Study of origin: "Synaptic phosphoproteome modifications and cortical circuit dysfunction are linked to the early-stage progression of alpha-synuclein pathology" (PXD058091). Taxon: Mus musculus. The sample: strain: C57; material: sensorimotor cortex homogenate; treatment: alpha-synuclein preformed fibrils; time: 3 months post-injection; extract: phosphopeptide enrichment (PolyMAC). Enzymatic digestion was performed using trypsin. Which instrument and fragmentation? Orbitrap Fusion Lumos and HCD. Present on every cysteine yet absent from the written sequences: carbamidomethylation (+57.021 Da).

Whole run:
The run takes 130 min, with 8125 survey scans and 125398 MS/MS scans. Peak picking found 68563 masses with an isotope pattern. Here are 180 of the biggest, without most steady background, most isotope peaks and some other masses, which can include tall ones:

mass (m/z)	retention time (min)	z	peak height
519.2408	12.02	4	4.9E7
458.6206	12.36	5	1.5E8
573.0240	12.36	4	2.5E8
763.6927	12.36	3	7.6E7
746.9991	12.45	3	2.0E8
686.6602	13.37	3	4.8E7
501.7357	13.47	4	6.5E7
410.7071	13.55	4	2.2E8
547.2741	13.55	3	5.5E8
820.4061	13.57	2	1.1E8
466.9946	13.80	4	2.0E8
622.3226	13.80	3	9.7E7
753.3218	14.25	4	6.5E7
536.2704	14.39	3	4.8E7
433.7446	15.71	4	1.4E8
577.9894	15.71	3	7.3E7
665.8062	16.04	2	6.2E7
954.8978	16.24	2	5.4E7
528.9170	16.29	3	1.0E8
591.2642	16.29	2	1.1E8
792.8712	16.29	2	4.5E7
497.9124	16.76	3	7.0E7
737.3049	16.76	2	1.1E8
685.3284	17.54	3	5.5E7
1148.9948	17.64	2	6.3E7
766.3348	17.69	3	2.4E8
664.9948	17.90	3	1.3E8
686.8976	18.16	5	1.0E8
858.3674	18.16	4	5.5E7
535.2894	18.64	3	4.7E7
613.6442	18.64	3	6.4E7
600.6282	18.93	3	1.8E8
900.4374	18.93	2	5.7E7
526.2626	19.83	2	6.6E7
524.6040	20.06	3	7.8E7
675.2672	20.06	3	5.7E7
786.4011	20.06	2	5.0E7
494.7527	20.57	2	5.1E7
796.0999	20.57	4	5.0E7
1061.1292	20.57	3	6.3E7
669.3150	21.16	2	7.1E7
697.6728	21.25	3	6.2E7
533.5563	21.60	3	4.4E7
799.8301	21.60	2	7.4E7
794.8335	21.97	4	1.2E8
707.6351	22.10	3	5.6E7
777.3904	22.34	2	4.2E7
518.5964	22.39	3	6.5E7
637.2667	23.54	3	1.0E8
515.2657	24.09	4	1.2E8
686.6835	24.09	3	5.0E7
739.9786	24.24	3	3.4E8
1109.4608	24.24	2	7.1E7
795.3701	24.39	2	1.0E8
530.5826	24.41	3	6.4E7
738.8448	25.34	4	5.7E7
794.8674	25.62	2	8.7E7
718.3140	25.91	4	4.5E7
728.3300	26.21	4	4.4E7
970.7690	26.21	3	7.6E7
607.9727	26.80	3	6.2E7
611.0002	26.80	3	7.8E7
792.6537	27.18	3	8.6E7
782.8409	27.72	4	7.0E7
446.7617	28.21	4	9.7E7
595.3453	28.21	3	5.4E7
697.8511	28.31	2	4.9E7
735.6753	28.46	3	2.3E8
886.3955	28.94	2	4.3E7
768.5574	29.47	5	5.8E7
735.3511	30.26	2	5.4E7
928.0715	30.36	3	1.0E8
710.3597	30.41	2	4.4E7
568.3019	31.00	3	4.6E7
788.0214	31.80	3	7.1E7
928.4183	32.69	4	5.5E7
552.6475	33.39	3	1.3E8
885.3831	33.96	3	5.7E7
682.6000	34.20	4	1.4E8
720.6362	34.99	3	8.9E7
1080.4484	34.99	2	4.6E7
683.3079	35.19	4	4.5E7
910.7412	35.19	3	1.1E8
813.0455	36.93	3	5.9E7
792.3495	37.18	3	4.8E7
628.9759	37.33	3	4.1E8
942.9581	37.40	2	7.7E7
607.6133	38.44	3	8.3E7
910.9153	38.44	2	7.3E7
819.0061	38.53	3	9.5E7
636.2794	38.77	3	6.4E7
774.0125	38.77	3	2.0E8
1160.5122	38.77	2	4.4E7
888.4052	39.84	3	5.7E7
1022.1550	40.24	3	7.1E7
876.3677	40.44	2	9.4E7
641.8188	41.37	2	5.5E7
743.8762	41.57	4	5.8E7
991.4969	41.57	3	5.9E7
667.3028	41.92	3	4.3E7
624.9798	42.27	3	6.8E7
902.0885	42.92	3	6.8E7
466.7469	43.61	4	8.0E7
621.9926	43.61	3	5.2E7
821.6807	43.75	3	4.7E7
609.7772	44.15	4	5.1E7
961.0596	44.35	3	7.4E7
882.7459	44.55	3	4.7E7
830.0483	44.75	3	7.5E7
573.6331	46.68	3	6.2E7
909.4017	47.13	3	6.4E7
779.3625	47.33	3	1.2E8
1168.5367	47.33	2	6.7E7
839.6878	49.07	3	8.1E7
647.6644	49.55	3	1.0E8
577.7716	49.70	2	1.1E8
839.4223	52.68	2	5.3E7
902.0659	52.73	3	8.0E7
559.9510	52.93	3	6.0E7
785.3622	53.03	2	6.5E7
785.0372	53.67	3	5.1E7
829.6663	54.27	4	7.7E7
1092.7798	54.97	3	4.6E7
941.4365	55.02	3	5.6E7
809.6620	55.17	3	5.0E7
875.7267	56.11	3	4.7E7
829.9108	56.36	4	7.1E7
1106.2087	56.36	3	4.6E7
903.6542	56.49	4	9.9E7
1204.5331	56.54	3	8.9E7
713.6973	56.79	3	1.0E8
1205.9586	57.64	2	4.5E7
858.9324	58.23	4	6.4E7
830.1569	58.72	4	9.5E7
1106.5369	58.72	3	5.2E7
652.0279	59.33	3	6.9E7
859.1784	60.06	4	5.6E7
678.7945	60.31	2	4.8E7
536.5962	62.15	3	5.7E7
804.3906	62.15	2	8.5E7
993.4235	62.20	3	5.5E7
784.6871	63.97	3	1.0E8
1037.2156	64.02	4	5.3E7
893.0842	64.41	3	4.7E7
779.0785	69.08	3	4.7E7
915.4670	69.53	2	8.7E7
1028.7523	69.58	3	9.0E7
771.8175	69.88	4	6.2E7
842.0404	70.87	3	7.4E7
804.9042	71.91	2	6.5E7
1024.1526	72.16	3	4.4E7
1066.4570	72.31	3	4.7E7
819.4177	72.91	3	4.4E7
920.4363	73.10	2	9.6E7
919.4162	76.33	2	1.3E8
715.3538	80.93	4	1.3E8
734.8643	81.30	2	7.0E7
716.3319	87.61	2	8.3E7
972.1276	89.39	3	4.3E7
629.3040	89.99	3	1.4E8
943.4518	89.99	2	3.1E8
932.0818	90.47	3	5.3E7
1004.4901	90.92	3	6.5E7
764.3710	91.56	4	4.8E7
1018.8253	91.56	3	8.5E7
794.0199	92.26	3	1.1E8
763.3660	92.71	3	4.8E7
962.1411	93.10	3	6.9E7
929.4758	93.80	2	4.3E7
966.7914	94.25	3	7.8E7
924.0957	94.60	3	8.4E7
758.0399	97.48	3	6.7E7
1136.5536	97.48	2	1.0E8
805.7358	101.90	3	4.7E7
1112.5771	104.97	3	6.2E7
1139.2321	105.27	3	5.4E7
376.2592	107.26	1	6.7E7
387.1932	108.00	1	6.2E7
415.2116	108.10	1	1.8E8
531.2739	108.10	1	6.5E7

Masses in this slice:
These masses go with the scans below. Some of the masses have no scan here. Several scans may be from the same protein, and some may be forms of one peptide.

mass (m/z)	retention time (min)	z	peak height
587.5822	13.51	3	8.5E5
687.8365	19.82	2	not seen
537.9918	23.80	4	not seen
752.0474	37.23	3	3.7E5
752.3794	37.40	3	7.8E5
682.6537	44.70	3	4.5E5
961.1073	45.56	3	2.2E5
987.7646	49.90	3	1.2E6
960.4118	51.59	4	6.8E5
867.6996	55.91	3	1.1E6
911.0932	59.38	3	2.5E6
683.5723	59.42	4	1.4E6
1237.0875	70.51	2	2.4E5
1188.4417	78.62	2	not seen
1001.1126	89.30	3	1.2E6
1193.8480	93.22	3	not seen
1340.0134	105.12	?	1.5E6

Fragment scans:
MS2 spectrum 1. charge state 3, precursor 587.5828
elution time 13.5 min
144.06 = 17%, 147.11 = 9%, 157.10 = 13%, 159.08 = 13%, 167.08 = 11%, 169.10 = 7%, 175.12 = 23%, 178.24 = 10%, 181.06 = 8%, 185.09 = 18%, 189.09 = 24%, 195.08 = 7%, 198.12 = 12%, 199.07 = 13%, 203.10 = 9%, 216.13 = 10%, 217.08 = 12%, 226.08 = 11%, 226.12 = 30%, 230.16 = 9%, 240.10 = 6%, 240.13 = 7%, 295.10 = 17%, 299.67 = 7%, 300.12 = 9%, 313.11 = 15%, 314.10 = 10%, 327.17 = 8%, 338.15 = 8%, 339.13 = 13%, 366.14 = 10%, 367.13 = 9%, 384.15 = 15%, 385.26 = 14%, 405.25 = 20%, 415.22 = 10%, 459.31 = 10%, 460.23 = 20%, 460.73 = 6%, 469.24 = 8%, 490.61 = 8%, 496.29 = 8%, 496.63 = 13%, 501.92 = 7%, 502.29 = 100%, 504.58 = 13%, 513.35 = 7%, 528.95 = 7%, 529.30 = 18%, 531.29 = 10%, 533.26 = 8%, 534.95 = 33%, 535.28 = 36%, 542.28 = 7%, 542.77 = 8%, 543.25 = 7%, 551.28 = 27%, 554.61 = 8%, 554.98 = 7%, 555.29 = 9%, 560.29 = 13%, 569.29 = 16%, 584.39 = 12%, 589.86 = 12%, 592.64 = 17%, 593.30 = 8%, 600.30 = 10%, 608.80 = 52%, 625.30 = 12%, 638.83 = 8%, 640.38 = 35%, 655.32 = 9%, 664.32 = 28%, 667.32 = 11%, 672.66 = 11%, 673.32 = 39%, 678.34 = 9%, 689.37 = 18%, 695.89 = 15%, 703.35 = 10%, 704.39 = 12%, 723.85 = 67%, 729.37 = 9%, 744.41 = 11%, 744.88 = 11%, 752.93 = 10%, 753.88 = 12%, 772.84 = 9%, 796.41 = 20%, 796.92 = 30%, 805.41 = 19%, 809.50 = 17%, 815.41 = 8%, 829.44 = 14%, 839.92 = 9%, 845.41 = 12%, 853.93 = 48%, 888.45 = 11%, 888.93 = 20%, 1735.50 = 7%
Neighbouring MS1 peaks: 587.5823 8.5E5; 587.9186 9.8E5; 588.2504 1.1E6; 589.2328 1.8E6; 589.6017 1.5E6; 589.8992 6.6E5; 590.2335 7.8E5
Annotated peaks:
mz,ion
175.12,y1 +R
459.31,y3 +KR
230.16,y3++
689.37,y5 +DD
460.23,y7++ +TE
772.84,y12++
217.08,b2 +DT
551.28,y9-H3PO4++
608.80,y10-H3PO4++
673.32,y11-H3PO4++
723.85,y12-H3PO4++
199.07,b2-H2O
300.12,b3-H2O
189.09,a2
Candidate sequences: {"DTTEDS(+79.97)ITEDDKRR": "firm"}
Protein: Overexpressed in colon carcinoma 1 protein homolog (P0C913)

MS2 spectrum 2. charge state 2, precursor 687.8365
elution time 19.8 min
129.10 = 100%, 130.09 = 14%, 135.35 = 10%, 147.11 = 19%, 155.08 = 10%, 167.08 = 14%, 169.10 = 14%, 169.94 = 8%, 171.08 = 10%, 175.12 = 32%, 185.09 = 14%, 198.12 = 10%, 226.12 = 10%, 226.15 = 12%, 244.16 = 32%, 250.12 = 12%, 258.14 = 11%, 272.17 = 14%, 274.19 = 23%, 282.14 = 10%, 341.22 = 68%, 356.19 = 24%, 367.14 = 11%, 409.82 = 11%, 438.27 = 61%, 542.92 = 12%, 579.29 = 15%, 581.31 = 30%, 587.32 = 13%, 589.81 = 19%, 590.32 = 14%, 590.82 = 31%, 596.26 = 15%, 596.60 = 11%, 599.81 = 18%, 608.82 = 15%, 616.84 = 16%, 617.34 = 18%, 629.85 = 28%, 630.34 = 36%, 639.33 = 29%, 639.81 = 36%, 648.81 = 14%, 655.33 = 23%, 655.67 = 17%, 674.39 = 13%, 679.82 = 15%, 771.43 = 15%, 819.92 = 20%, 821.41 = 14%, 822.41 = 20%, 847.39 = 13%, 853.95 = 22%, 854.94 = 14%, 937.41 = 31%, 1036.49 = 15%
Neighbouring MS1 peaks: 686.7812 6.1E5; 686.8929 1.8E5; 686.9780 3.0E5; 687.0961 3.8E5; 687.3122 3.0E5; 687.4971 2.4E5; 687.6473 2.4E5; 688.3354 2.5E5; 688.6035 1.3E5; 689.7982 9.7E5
Annotated peaks:
mz,ion
147.11,y1 +K
244.16,y2 +P
341.22,y3 +P
438.27,y4 +P
367.14,b3 +KGT(+79.97)
937.41,b9
129.10,y1-H2O
130.09,y1-NH3
226.15,y2-H2O
169.10,b2-NH3
356.19,b4-H3PO4
Candidate sequences: {"KGT(+79.97)SPGSELPPPK": "tentative", "KGTS(+79.97)PGSELPPPK": "speculative"}
Too few site-determining ions to place the modification firmly.
Protein: Protein PRRC2A (Prrc2a, Q7TSC1)

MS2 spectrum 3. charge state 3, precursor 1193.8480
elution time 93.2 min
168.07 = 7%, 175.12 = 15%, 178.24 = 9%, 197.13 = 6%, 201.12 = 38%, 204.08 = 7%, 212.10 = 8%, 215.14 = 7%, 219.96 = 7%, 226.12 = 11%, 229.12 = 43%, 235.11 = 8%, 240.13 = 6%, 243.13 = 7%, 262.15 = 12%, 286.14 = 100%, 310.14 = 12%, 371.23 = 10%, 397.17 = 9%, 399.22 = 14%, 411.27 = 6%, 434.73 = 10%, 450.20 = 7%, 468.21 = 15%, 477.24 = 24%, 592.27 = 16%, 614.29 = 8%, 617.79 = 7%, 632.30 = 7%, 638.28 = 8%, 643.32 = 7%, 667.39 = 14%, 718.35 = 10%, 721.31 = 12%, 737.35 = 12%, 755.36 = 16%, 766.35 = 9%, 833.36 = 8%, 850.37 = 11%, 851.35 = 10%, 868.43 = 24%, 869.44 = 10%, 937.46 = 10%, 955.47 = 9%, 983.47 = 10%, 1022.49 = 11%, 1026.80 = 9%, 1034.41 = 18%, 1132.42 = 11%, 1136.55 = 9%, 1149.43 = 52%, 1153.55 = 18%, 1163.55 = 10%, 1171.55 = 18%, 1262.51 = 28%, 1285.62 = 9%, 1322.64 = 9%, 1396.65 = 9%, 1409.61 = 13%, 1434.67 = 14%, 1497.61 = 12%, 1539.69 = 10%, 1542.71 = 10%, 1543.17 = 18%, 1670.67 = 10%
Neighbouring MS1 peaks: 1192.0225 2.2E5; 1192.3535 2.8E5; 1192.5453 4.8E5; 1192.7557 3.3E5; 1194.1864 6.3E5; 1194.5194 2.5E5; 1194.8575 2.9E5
Annotated peaks:
mz,ion
175.12,y1 +R
262.15,y2 +S
477.24,y4 +NT
592.27,y5 +D
721.31,y6 +E
229.12,b2 +DL
286.14,b3 +G
399.22,b4 +L
1034.41,y9-H3PO4
1149.43,y10-H3PO4
1262.51,y11-H3PO4
1670.67,y15-H3PO4
201.12,a2
371.23,a4
215.14,internal-EL-CO
235.11,internal-SF
243.13,internal-EL
310.14,internal-PPD
397.17,internal-PPDS
468.21,internal-PPDSA
Candidate sequences: {"DLGLPPDSASTVLSSELESSSFIDS(+79.97)DEEDNTSR": "good"}
Protein: Segment polarity protein dishevelled homolog DVL-1 (Dvl1, P51141)

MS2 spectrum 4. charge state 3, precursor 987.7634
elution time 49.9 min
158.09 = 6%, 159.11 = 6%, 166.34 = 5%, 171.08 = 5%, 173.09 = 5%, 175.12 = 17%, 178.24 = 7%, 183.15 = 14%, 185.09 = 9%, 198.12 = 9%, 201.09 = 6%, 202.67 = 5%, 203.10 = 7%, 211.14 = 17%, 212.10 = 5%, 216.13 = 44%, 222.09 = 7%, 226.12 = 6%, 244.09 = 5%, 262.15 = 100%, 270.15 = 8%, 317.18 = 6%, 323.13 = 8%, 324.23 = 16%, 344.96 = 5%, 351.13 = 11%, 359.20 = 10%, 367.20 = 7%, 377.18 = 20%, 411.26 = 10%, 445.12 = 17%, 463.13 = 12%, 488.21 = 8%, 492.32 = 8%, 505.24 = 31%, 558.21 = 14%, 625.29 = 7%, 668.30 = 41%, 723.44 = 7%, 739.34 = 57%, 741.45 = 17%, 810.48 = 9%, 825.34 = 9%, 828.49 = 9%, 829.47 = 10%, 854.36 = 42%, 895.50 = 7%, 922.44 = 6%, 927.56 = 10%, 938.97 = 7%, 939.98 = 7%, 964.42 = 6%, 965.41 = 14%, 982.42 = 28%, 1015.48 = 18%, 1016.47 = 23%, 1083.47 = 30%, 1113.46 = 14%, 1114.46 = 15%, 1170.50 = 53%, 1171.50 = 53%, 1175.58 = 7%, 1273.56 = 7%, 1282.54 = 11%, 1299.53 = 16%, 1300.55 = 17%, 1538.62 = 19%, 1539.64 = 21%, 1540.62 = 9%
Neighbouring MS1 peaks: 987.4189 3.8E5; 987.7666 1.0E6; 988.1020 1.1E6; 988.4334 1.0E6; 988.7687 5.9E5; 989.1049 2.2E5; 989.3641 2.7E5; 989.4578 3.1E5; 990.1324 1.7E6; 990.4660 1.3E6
Annotated peaks:
mz,ion
175.12,y1 +R
262.15,y2 +S
377.18,y3 +D
505.24,y4 +Q
668.30,y5 +Y
739.34,y6 +A
854.36,y7 +D
982.42,y8 +Q
1083.47,y9 +T
1170.50,y10 +S
1299.53,y11 +E
203.10,b2 +TT
741.45,b7
828.49,b8 +S
927.56,b9 +V
158.09,y1-NH3
488.21,y4-NH3
185.09,b2-H2O
723.44,b7-H2O
183.15,internal-PL-CO
198.12,internal-SK-H2O
211.14,internal-PL
216.13,internal-SK
244.09,internal-QD
317.18,internal-TSK
324.23,internal-PLI
411.26,internal-PLIS
1171.50,y10 13C
Candidate sequences: {"TTSKPLISVT(+79.97)AQS(+79.97)STESTQDAYQDSR": "speculative", "TTSKPLISVTAQS(+79.97)S(+79.97)TESTQDAYQDSR": "speculative", "TTSKPLISVT(+79.97)AQSS(+79.97)TESTQDAYQDSR": "speculative", "TTSKPLISVTAQS(+79.97)ST(+79.97)ESTQDAYQDSR": "speculative"}
Too few site-determining ions to place the modification firmly.
Protein: Disks large-associated protein 2 (Dlgap2, Q8BJ42)

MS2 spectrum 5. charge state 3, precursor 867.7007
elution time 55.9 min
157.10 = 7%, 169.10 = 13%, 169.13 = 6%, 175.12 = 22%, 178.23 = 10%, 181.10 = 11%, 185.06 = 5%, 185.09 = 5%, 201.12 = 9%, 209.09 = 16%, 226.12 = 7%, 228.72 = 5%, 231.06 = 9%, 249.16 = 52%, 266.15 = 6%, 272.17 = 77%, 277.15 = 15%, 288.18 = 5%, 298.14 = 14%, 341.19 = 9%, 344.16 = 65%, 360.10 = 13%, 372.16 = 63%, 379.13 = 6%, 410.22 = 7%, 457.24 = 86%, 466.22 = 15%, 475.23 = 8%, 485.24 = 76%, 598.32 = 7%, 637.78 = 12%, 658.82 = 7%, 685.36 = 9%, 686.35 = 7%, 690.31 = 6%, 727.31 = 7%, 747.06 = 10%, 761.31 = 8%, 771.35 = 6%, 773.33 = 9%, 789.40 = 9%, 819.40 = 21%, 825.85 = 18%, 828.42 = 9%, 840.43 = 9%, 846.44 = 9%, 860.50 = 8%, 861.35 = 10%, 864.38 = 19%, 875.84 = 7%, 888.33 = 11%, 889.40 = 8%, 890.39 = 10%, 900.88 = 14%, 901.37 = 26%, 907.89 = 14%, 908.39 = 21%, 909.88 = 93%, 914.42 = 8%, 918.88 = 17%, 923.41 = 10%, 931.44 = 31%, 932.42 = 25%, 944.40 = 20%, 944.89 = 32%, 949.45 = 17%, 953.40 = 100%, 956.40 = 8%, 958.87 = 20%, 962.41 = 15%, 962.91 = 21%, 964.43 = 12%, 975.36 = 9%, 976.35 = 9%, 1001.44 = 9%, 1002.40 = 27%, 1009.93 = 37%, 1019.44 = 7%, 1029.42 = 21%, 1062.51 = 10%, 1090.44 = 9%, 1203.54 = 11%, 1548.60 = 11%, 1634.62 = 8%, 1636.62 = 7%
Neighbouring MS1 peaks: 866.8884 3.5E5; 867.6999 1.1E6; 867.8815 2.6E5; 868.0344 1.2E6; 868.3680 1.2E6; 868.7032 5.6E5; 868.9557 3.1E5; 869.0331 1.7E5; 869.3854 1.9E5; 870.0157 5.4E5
Annotated peaks:
mz,ion
175.12,y1 +R
272.17,y2 +P
1029.42,y7
958.87,y15++
209.09,b2 +(-17.03)-QP
372.16,b3 +Y
485.24,b4 +L
598.32,b5 +L
685.36,b6 +S
341.19,y3-H3PO4
931.44,y7-H3PO4
466.22,y7-H3PO4++
637.78,y10-H3PO4++
761.31,y12-H3PO4++
825.85,y13-H3PO4++
861.35,y14-H3PO4++
909.88,y15-H3PO4++
953.40,y16-H3PO4++
1009.93,y17-H3PO4++
181.10,a2
344.16,a3
457.24,a4
157.10,internal-SP-CO
169.10,internal-PA
185.09,internal-SP
201.12,internal-LS
249.16,internal-YL-CO
277.15,internal-YL
298.14,internal-PAE
Candidate sequences: {"(-17.03)-QPYLLSPAESCPMDHHRCS(+79.97)PR": "firm"}
Protein: Disks large-associated protein 2 (Dlgap2, Q8BJ42)

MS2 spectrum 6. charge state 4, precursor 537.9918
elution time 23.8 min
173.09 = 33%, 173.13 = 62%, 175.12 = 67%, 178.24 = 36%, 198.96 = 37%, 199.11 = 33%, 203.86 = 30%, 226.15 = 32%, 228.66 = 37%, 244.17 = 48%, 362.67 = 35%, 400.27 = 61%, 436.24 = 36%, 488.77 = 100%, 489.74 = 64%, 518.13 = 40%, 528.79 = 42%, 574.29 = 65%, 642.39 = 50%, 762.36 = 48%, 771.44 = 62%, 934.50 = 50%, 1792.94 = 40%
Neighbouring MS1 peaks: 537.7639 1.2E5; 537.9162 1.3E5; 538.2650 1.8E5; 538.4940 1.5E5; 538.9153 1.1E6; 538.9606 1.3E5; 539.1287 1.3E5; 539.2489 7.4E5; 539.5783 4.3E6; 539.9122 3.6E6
Annotated peaks:
mz,ion
175.12,y1 +R
400.27,y3 +PK
642.39,y5 +EI
771.44,y6 +E
934.50,y7 +Y
173.09,b2 +TA
Candidate sequences: {"TAS(+79.97)ETRSEGSEYEEIPKR": "speculative", "TASETRSEGS(+79.97)EYEEIPKR": "speculative", "TASETRS(+79.97)EGSEYEEIPKR": "speculative", "TASET(+79.97)RSEGSEYEEIPKR": "speculative"}
Too few site-determining ions to place the modification firmly.
Protein: Protein PRRC2A (Prrc2a, Q7TSC1)

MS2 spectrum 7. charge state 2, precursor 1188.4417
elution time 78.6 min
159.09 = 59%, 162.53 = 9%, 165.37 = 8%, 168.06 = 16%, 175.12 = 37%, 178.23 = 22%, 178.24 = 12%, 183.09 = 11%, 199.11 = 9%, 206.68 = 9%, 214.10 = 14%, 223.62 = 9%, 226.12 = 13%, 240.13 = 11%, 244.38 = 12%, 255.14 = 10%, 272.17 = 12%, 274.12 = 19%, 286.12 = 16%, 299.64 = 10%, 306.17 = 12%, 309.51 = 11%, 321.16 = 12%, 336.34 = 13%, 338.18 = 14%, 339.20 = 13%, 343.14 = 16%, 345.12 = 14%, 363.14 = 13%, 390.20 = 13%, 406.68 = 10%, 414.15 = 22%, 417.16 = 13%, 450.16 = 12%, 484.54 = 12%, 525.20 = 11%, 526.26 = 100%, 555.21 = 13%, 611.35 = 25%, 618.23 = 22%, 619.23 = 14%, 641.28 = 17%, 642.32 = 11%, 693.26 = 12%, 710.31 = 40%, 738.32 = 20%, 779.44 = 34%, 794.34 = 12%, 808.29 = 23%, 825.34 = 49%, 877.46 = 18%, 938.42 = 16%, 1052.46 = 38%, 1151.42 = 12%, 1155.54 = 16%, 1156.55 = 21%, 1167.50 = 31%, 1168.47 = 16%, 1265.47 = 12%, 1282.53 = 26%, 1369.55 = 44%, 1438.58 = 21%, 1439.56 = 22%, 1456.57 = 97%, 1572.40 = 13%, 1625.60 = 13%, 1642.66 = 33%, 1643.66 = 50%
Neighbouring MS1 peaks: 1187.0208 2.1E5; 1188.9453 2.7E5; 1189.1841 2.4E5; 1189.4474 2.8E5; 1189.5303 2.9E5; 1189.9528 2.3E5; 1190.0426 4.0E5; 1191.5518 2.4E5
Annotated peaks:
mz,ion
175.12,y1 +R
338.18,y2 +Y
526.26,y4 +ST
641.28,y5 +D
808.29,y6 +S(+79.97)
1265.47,y10
363.14,b4
450.16,b5 +S
321.16,y2-NH3
710.31,y6-H3PO4
825.34,y7-H3PO4
938.42,y8-H3PO4
1052.46,y9-H3PO4
1167.50,y10-H3PO4
1282.53,y11-H3PO4
1369.55,y12-H3PO4
1456.57,y13-H3PO4
1642.66,y14-H3PO4
345.12,b4-H2O
618.23,b6-H2O
274.12,internal-SW
159.09,Imm-W
1643.66,y14-H3PO4 13C
Candidate sequences: {"SGMSSWWSSDDNLDS(+79.97)DSTYR": "firm"}
Protein: Disks large-associated protein 2 (Dlgap2, Q8BJ42)

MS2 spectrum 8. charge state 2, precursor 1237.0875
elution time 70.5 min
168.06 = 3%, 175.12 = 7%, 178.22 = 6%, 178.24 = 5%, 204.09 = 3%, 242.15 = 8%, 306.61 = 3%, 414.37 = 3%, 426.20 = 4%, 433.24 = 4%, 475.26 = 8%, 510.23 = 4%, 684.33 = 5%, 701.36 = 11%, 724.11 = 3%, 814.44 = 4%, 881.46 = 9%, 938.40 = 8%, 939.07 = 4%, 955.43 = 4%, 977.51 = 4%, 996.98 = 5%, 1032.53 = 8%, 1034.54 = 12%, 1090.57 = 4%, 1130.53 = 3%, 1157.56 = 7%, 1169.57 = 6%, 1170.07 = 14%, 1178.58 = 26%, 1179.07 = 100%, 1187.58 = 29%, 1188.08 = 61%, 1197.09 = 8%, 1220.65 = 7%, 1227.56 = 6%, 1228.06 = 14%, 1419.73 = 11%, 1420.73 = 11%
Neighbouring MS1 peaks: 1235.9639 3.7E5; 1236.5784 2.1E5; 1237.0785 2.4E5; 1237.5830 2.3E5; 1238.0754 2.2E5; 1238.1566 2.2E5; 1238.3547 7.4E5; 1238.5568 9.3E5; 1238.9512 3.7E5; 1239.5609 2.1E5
Annotated peaks:
mz,ion
175.12,y1 +R
475.26,y4 +AQT
701.36,y6 +PE
814.44,y7 +I
977.51,y8 +Y
1090.57,y9 +I
1419.73,y12 +SIE
881.46,y15++ +RAD
684.33,y6-NH3
955.43,b9-H3PO4
1187.58,precursor-H3PO4++
1227.56,precursor-H2O++
1228.06,precursor-NH3++
1188.08,precursor-H3PO4++ 13C
1420.73,y12 13C
Candidate sequences: {"QNS(+79.97)ATERADSIEIYIPEAQTR selected as M+1": "fair", "QNSAT(+79.97)ERADSIEIYIPEAQTR selected as M+1": "speculative"}
Too few site-determining ions to place the modification firmly.
Protein: Disks large-associated protein 2 (Dlgap2, Q8BJ42)

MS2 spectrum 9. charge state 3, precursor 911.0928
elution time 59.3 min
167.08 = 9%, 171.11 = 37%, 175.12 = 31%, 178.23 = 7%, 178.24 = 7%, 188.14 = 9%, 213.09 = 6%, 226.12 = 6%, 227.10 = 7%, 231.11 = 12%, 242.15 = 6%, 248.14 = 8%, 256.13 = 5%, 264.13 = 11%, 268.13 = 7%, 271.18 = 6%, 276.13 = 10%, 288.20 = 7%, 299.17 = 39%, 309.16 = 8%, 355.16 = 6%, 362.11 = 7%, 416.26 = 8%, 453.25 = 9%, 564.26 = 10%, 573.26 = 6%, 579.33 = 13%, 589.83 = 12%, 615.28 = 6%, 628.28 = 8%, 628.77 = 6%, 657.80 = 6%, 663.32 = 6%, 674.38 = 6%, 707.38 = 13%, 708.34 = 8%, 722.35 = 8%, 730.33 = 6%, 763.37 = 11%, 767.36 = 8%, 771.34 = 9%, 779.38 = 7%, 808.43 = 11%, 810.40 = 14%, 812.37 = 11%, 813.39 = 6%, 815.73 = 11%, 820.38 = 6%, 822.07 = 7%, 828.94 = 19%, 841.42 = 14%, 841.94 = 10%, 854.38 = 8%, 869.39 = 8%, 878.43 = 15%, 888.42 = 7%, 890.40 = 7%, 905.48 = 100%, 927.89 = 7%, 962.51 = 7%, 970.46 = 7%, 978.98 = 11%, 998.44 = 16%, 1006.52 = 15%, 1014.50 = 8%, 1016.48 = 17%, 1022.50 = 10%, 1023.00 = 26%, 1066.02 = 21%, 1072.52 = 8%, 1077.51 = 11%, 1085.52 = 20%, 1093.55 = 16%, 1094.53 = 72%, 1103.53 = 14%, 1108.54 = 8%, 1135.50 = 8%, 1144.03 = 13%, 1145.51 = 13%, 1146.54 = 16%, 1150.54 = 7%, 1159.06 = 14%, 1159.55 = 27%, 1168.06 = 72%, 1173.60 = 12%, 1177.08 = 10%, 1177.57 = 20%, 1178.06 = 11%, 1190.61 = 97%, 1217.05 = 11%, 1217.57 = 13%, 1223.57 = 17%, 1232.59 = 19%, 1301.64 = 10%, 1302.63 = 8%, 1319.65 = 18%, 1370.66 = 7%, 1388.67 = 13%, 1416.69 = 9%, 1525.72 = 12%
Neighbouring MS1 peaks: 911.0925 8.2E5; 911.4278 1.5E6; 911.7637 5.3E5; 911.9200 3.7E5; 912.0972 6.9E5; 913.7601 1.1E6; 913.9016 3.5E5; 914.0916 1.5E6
Annotated peaks:
mz,ion
175.12,y1 +R
288.20,y2 +L
416.26,y4 +GA
579.33,y5 +Y
707.38,y6 +Q
808.43,y7 +T
905.48,y8 +P
453.25,y8++
1006.52,y9 +T
1093.55,y10 +S
1190.61,y11 +P
1319.65,y12 +E
812.37,y14++ +HS(+79.97)
890.40,y15++ +R
1217.05,y21++
171.11,b2 +GL
299.17,b3 +Q
1108.54,b10
771.34,b13++ +HS(+79.97)E
1173.60,y11-NH3
1301.64,y12-H2O
1302.63,y12-NH3
1388.67,y13-H3PO4
1525.72,y14-H3PO4
763.37,y14-H3PO4++
841.42,y15-H3PO4++
978.98,y17-H3PO4++
1022.50,y18-H3PO4++
1066.02,y19-H3PO4++
1094.53,y20-H3PO4++
1168.06,y21-H3PO4++
573.26,b6-NH3
722.35,b13-H3PO4++
854.38,b15-H2O++
271.18,a3
878.43,precursor-H3PO4+++
227.10,internal-EP
242.15,internal-LQ
248.14,internal-QF-CO
276.13,internal-QF
Candidate sequences: {"GLQFGSSFQRHS(+79.97)EPSTPTQYGALR": "firm"}
Protein: Disks large-associated protein 2 (Dlgap2, Q8BJ42)

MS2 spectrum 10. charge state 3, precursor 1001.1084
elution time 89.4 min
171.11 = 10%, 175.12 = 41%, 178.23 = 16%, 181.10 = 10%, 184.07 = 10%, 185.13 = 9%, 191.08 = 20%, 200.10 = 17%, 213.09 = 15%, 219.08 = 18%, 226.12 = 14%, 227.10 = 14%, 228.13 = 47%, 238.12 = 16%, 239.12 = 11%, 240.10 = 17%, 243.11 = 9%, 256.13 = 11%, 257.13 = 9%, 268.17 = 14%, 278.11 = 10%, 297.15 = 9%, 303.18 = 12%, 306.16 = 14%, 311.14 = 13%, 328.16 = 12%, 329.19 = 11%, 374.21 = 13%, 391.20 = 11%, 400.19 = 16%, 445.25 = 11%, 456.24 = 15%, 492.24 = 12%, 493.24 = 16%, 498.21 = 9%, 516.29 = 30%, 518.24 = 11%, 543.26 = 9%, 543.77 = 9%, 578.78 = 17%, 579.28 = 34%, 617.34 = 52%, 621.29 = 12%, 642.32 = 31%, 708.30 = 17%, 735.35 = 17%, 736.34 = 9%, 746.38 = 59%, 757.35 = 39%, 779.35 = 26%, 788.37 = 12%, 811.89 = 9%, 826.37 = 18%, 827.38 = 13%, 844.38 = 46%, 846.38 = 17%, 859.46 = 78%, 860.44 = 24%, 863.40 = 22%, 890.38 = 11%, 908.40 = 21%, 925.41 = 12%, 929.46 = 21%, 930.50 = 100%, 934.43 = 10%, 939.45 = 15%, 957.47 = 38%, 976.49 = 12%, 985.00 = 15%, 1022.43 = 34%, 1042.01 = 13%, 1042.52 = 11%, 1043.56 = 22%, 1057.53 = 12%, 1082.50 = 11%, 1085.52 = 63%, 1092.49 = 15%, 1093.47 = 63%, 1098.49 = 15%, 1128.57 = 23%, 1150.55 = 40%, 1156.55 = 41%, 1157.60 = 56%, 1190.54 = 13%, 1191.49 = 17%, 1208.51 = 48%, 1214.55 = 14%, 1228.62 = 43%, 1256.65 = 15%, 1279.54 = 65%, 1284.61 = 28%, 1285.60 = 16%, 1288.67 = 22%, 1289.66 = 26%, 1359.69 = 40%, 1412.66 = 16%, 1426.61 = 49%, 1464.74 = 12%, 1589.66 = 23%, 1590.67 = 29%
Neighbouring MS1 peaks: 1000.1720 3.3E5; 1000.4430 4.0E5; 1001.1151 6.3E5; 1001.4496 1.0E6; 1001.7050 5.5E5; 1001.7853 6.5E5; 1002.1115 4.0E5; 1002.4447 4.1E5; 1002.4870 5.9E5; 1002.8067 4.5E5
Annotated peaks:
mz,ion
175.12,y1 +R
303.18,y2 +Q
374.21,y3 +A
445.25,y4 +A
516.29,y5 +A
617.34,y6 +T
746.38,y7 +E
859.46,y8 +L
930.50,y9 +A
1288.67,y12 +MNL
1359.69,y13 +A
228.13,b3 +GGL
391.20,b4 +Y
Candidate sequences: {"GGLYNS(+79.97)MDS(+79.97)LDSNKAMNLALETAAAQR": "tentative", "GGLYNS(+79.97)MDSLDS(+79.97)NKAMNLALETAAAQR": "speculative", "GGLYNSMDS(+79.97)LDS(+79.97)NKAMNLALETAAAQR": "speculative"}
Too few site-determining ions to place the modification firmly.
Protein: Disks large-associated protein 2 (Dlgap2, Q8BJ42)

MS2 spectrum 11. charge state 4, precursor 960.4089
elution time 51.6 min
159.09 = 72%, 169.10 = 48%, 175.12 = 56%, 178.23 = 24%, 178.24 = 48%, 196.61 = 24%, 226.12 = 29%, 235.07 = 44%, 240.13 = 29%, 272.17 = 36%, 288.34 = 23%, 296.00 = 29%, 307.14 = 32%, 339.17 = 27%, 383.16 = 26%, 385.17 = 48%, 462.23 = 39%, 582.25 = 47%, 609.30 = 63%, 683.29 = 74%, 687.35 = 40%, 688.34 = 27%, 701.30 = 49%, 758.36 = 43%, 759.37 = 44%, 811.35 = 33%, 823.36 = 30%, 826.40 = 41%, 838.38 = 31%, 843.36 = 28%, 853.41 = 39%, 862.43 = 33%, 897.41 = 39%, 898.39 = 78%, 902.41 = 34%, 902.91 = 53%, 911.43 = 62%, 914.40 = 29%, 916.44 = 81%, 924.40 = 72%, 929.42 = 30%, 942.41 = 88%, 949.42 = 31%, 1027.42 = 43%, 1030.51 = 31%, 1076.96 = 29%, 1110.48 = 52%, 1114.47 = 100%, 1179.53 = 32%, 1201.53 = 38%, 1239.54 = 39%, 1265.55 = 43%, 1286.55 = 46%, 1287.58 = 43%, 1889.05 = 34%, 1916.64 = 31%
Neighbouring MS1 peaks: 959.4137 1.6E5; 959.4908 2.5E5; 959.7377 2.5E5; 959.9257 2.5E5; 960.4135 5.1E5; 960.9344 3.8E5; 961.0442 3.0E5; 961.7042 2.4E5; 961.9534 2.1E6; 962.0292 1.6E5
Annotated peaks:
mz,ion
175.12,y1 +R
462.23,y4 +ASE
609.30,y5 +F
811.35,y7 +SD
898.39,y8 +S
1027.42,y9 +E
1114.47,y10 +S
1286.55,y12 +TA
897.41,b16++
339.17,b6-H2O++
924.40,b17-NH3++
1110.48,b20-NH3++
159.09,Imm-W
Candidate sequences: {"RTAAKS(+79.97)PDLSNQNSDQANEEWETASESSDFASER selected as M+1": "tentative", "RTAAKSPDLS(+79.97)NQNSDQANEEWETASESSDFASER selected as M+1": "speculative", "RT(+79.97)AAKSPDLSNQNSDQANEEWETASESSDFASER selected as M+1": "speculative", "RTAAKSPDLSNQNS(+79.97)DQANEEWETASESSDFASER selected as M+1": "speculative"}
Too few site-determining ions to place the modification firmly.
Protein: Protein PRRC2A (Prrc2a, Q7TSC1)

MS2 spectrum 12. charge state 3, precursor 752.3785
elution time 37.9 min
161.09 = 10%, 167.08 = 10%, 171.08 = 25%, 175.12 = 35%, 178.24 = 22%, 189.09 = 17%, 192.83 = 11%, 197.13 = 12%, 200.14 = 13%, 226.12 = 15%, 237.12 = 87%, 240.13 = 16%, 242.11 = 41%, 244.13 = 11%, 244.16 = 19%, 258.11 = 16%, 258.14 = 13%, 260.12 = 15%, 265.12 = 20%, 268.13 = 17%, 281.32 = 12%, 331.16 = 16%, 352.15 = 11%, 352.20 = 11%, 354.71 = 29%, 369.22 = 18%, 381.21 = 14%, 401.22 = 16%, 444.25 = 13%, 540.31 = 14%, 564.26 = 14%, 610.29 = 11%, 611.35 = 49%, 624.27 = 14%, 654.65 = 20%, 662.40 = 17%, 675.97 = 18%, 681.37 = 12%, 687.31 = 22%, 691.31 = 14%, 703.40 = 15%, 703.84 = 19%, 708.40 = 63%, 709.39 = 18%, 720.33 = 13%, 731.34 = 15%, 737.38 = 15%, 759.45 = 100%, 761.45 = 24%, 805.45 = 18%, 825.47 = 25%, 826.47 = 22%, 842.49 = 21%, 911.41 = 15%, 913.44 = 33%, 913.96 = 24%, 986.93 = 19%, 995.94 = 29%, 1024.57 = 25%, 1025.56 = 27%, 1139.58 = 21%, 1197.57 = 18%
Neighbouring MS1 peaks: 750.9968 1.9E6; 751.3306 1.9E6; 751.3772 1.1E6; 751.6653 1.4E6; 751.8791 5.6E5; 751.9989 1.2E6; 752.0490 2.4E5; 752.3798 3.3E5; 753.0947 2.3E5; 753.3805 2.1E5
Annotated peaks:
mz,ion
175.12,y1 +R
369.22,y3 +PP
662.40,y6 +PPV
759.45,y7 +P
737.38,y12++
189.09,b2 +ST
260.12,b3 +A
331.16,b4 +A
352.20,y3-NH3
842.49,y8-H3PO4
171.08,b2-H2O
242.11,b3-H2O
161.09,a2
226.12,internal-TAA-H2O
240.13,internal-AVS-H2O
244.13,internal-TAA
258.14,internal-AVS
Candidate sequences: {"STAAVSYTNYKKT(+79.97)PPPVPPR selected as M+1": "fair"}
Protein: Disks large-associated protein 2 (Dlgap2, Q8BJ42), if the peptide is right

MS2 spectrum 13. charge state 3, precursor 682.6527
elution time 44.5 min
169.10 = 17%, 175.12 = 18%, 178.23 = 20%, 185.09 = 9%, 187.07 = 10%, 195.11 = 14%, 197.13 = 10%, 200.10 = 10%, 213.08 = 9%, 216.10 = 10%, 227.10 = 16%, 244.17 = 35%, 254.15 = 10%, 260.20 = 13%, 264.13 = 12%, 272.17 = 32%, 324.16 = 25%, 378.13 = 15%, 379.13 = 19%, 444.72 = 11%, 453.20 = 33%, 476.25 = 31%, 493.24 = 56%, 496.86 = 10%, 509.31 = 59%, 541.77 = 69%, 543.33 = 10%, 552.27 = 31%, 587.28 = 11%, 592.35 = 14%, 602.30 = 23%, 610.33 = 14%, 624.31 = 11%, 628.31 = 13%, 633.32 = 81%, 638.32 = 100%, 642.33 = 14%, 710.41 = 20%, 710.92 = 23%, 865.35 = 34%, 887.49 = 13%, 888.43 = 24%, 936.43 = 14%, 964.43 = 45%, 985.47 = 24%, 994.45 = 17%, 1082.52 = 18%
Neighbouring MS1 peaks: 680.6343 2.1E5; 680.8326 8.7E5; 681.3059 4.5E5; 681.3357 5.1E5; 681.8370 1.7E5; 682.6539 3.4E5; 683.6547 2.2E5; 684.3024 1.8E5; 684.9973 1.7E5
Annotated peaks:
mz,ion
244.17,y2 +PK
509.31,y5 +PPA
888.43,y8 +PTT(+79.97)
444.72,y8++
985.47,y9 +P
493.24,y9++
1082.52,y10 +P
541.77,y10++
187.07,b2 +EG
865.35,b8
964.43,b9 +V
592.35,y6-H3PO4
887.49,y9-H3PO4
936.43,a9
324.16,internal-PEP
453.20,internal-EPPE
552.27,internal-PPEEV
Candidate sequences: {"EGPEPPEEVPPPTT(+79.97)PPAPK": "good"}
Protein: Protein PRRC2A (Prrc2a, Q7TSC1)

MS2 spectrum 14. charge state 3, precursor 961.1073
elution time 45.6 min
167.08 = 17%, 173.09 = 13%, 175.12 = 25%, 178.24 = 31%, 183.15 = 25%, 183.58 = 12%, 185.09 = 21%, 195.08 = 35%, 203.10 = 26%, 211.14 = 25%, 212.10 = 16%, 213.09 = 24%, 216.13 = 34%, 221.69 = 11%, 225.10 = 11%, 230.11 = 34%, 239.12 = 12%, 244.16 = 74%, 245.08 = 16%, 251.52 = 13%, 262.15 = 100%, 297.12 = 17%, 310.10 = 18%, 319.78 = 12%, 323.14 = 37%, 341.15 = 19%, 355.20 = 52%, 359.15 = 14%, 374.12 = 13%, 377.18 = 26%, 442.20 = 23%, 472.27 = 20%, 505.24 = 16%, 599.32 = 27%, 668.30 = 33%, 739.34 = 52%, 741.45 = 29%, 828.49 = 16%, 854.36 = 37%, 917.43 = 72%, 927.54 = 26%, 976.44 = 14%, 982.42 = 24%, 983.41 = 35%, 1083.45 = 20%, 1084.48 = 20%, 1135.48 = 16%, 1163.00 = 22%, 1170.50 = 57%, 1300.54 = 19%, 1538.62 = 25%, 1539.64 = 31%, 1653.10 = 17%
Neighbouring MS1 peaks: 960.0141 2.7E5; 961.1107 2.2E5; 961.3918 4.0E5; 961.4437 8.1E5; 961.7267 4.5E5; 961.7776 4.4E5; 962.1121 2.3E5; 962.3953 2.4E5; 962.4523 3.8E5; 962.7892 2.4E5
Annotated peaks:
mz,ion
175.12,y1 +R
262.15,y2 +S
377.18,y3 +D
505.24,y4 +Q
668.30,y5 +Y
739.34,y6 +A
854.36,y7 +D
982.42,y8 +Q
1083.45,y9 +T
1170.50,y10 +S
203.10,b2 +TT
741.45,b7
828.49,b8 +S
927.54,b9 +V
185.09,b2-H2O
Candidate sequences: {"TTSKPLISVTAQS(+79.97)STESTQDAYQDSR": "speculative", "TTSKPLISVTAQSS(+79.97)TESTQDAYQDSR": "speculative", "TTSKPLISVT(+79.97)AQSSTESTQDAYQDSR": "speculative", "TTSKPLISVTAQSST(+79.97)ESTQDAYQDSR": "speculative"}
Too few site-determining ions to place the modification firmly.
Protein: Disks large-associated protein 2 (Dlgap2, Q8BJ42)

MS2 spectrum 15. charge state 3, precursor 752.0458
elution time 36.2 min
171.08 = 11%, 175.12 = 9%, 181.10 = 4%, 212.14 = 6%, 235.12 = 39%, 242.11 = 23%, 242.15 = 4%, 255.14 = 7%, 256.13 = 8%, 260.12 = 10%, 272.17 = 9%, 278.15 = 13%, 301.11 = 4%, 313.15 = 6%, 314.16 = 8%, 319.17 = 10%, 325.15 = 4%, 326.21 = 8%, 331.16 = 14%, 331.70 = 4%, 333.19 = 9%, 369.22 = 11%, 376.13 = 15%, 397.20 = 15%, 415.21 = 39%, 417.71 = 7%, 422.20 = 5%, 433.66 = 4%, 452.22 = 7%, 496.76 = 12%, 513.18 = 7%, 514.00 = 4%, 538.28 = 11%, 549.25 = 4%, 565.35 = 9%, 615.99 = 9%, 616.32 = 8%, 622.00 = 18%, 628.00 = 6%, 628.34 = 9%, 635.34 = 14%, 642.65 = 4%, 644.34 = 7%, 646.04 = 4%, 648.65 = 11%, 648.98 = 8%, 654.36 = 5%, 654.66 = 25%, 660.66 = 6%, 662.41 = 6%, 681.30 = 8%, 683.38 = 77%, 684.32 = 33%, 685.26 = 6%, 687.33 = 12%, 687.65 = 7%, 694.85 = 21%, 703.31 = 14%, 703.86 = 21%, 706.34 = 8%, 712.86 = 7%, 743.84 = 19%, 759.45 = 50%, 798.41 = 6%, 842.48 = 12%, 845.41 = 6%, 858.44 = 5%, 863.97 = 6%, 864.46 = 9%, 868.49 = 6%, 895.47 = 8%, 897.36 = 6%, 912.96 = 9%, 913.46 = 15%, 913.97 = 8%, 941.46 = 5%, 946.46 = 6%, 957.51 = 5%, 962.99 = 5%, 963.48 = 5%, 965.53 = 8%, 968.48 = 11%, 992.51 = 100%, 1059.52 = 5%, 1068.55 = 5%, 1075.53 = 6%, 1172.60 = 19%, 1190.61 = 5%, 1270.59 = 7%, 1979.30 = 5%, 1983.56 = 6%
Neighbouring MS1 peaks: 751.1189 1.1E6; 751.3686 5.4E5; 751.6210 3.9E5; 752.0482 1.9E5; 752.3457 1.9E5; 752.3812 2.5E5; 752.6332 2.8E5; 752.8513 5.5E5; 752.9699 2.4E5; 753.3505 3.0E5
Annotated peaks:
mz,ion
175.12,y1 +R
272.17,y2 +P
369.22,y3 +P
565.35,y5 +PV
331.70,y6++ +P
759.45,y7 +P
1068.55,y9 +KT(+79.97)
912.96,y15++
260.12,b3 +STA
331.16,b4 +A
255.14,y2-NH3
842.48,y8-H3PO4
863.97,y15-H3PO4++
1075.53,y19-NH3++
171.08,b2-H2O
242.11,b3-H2O
313.15,b4-H2O
913.46,y15++ 13C
Candidate sequences: {"STAAVSYTNYKKT(+79.97)PPPVPPR": "good"}
Protein: Disks large-associated protein 2 (Dlgap2, Q8BJ42)

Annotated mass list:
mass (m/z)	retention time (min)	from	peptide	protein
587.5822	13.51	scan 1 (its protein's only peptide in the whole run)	DTTEDS(+79.97)ITEDDKRR	Overexpressed in colon carcinoma 1 protein homolog (P0C913) (rests on one peptide)
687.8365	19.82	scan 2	KGT(+79.97)SPGSELPPPK (site uncertain)	Prrc2a
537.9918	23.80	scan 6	TAS(+79.97)ETRSEGSEYEEIPKR (site uncertain)	Prrc2a
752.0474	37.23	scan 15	STAAVSYTNYKKT(+79.97)PPPVPPR	Dlgap2
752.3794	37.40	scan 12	STAAVSYTNYKKT(+79.97)PPPVPPR selected as M+1 (uncertain)	Dlgap2, if the peptide is right
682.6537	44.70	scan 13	EGPEPPEEVPPPTT(+79.97)PPAPK	Prrc2a
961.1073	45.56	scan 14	TTSKPLISVTAQS(+79.97)STESTQDAYQDSR (site uncertain)	Dlgap2
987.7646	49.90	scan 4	TTSKPLISVT(+79.97)AQS(+79.97)STESTQDAYQDSR (site uncertain)	Dlgap2
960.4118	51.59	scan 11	RTAAKS(+79.97)PDLSNQNSDQANEEWETASESSDFASER selected as M+1 (site uncertain)	Prrc2a
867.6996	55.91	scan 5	(-17.03)-QPYLLSPAESCPMDHHRCS(+79.97)PR	Dlgap2
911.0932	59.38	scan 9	GLQFGSSFQRHS(+79.97)EPSTPTQYGALR	Dlgap2
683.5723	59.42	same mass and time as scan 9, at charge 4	GLQFGSSFQRHS(+79.97)EPSTPTQYGALR	Dlgap2
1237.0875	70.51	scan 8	QNS(+79.97)ATERADSIEIYIPEAQTR selected as M+1 (site uncertain)	Dlgap2
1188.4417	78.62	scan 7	SGMSSWWSSDDNLDS(+79.97)DSTYR	Dlgap2
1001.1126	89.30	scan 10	GGLYNS(+79.97)MDS(+79.97)LDSNKAMNLALETAAAQR (site uncertain)	Dlgap2
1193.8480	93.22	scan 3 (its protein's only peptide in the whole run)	DLGLPPDSASTVLSSELESSSFIDS(+79.97)DEEDNTSR	Dvl1 (rests on one peptide)
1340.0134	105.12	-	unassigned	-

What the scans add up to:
- Scans 2, 6, 11 and 13: 4 peptides of Protein PRRC2A (Prrc2a, Q7TSC1). These scans cover residues 375-387, 596-614, 1081-1098 and 1297-1330 of its 2158 residues.
- Scans 4, 5, 7, 8, 9, 10, 14 and 15: 7 peptides of Disks large-associated protein 2 (Dlgap2, Q8BJ42). These scans cover residues 121-141, 294-313, 604-649, 662-688, 800-823 and 1038-1058 of its 1059 residues. Scan 12 may belong here too.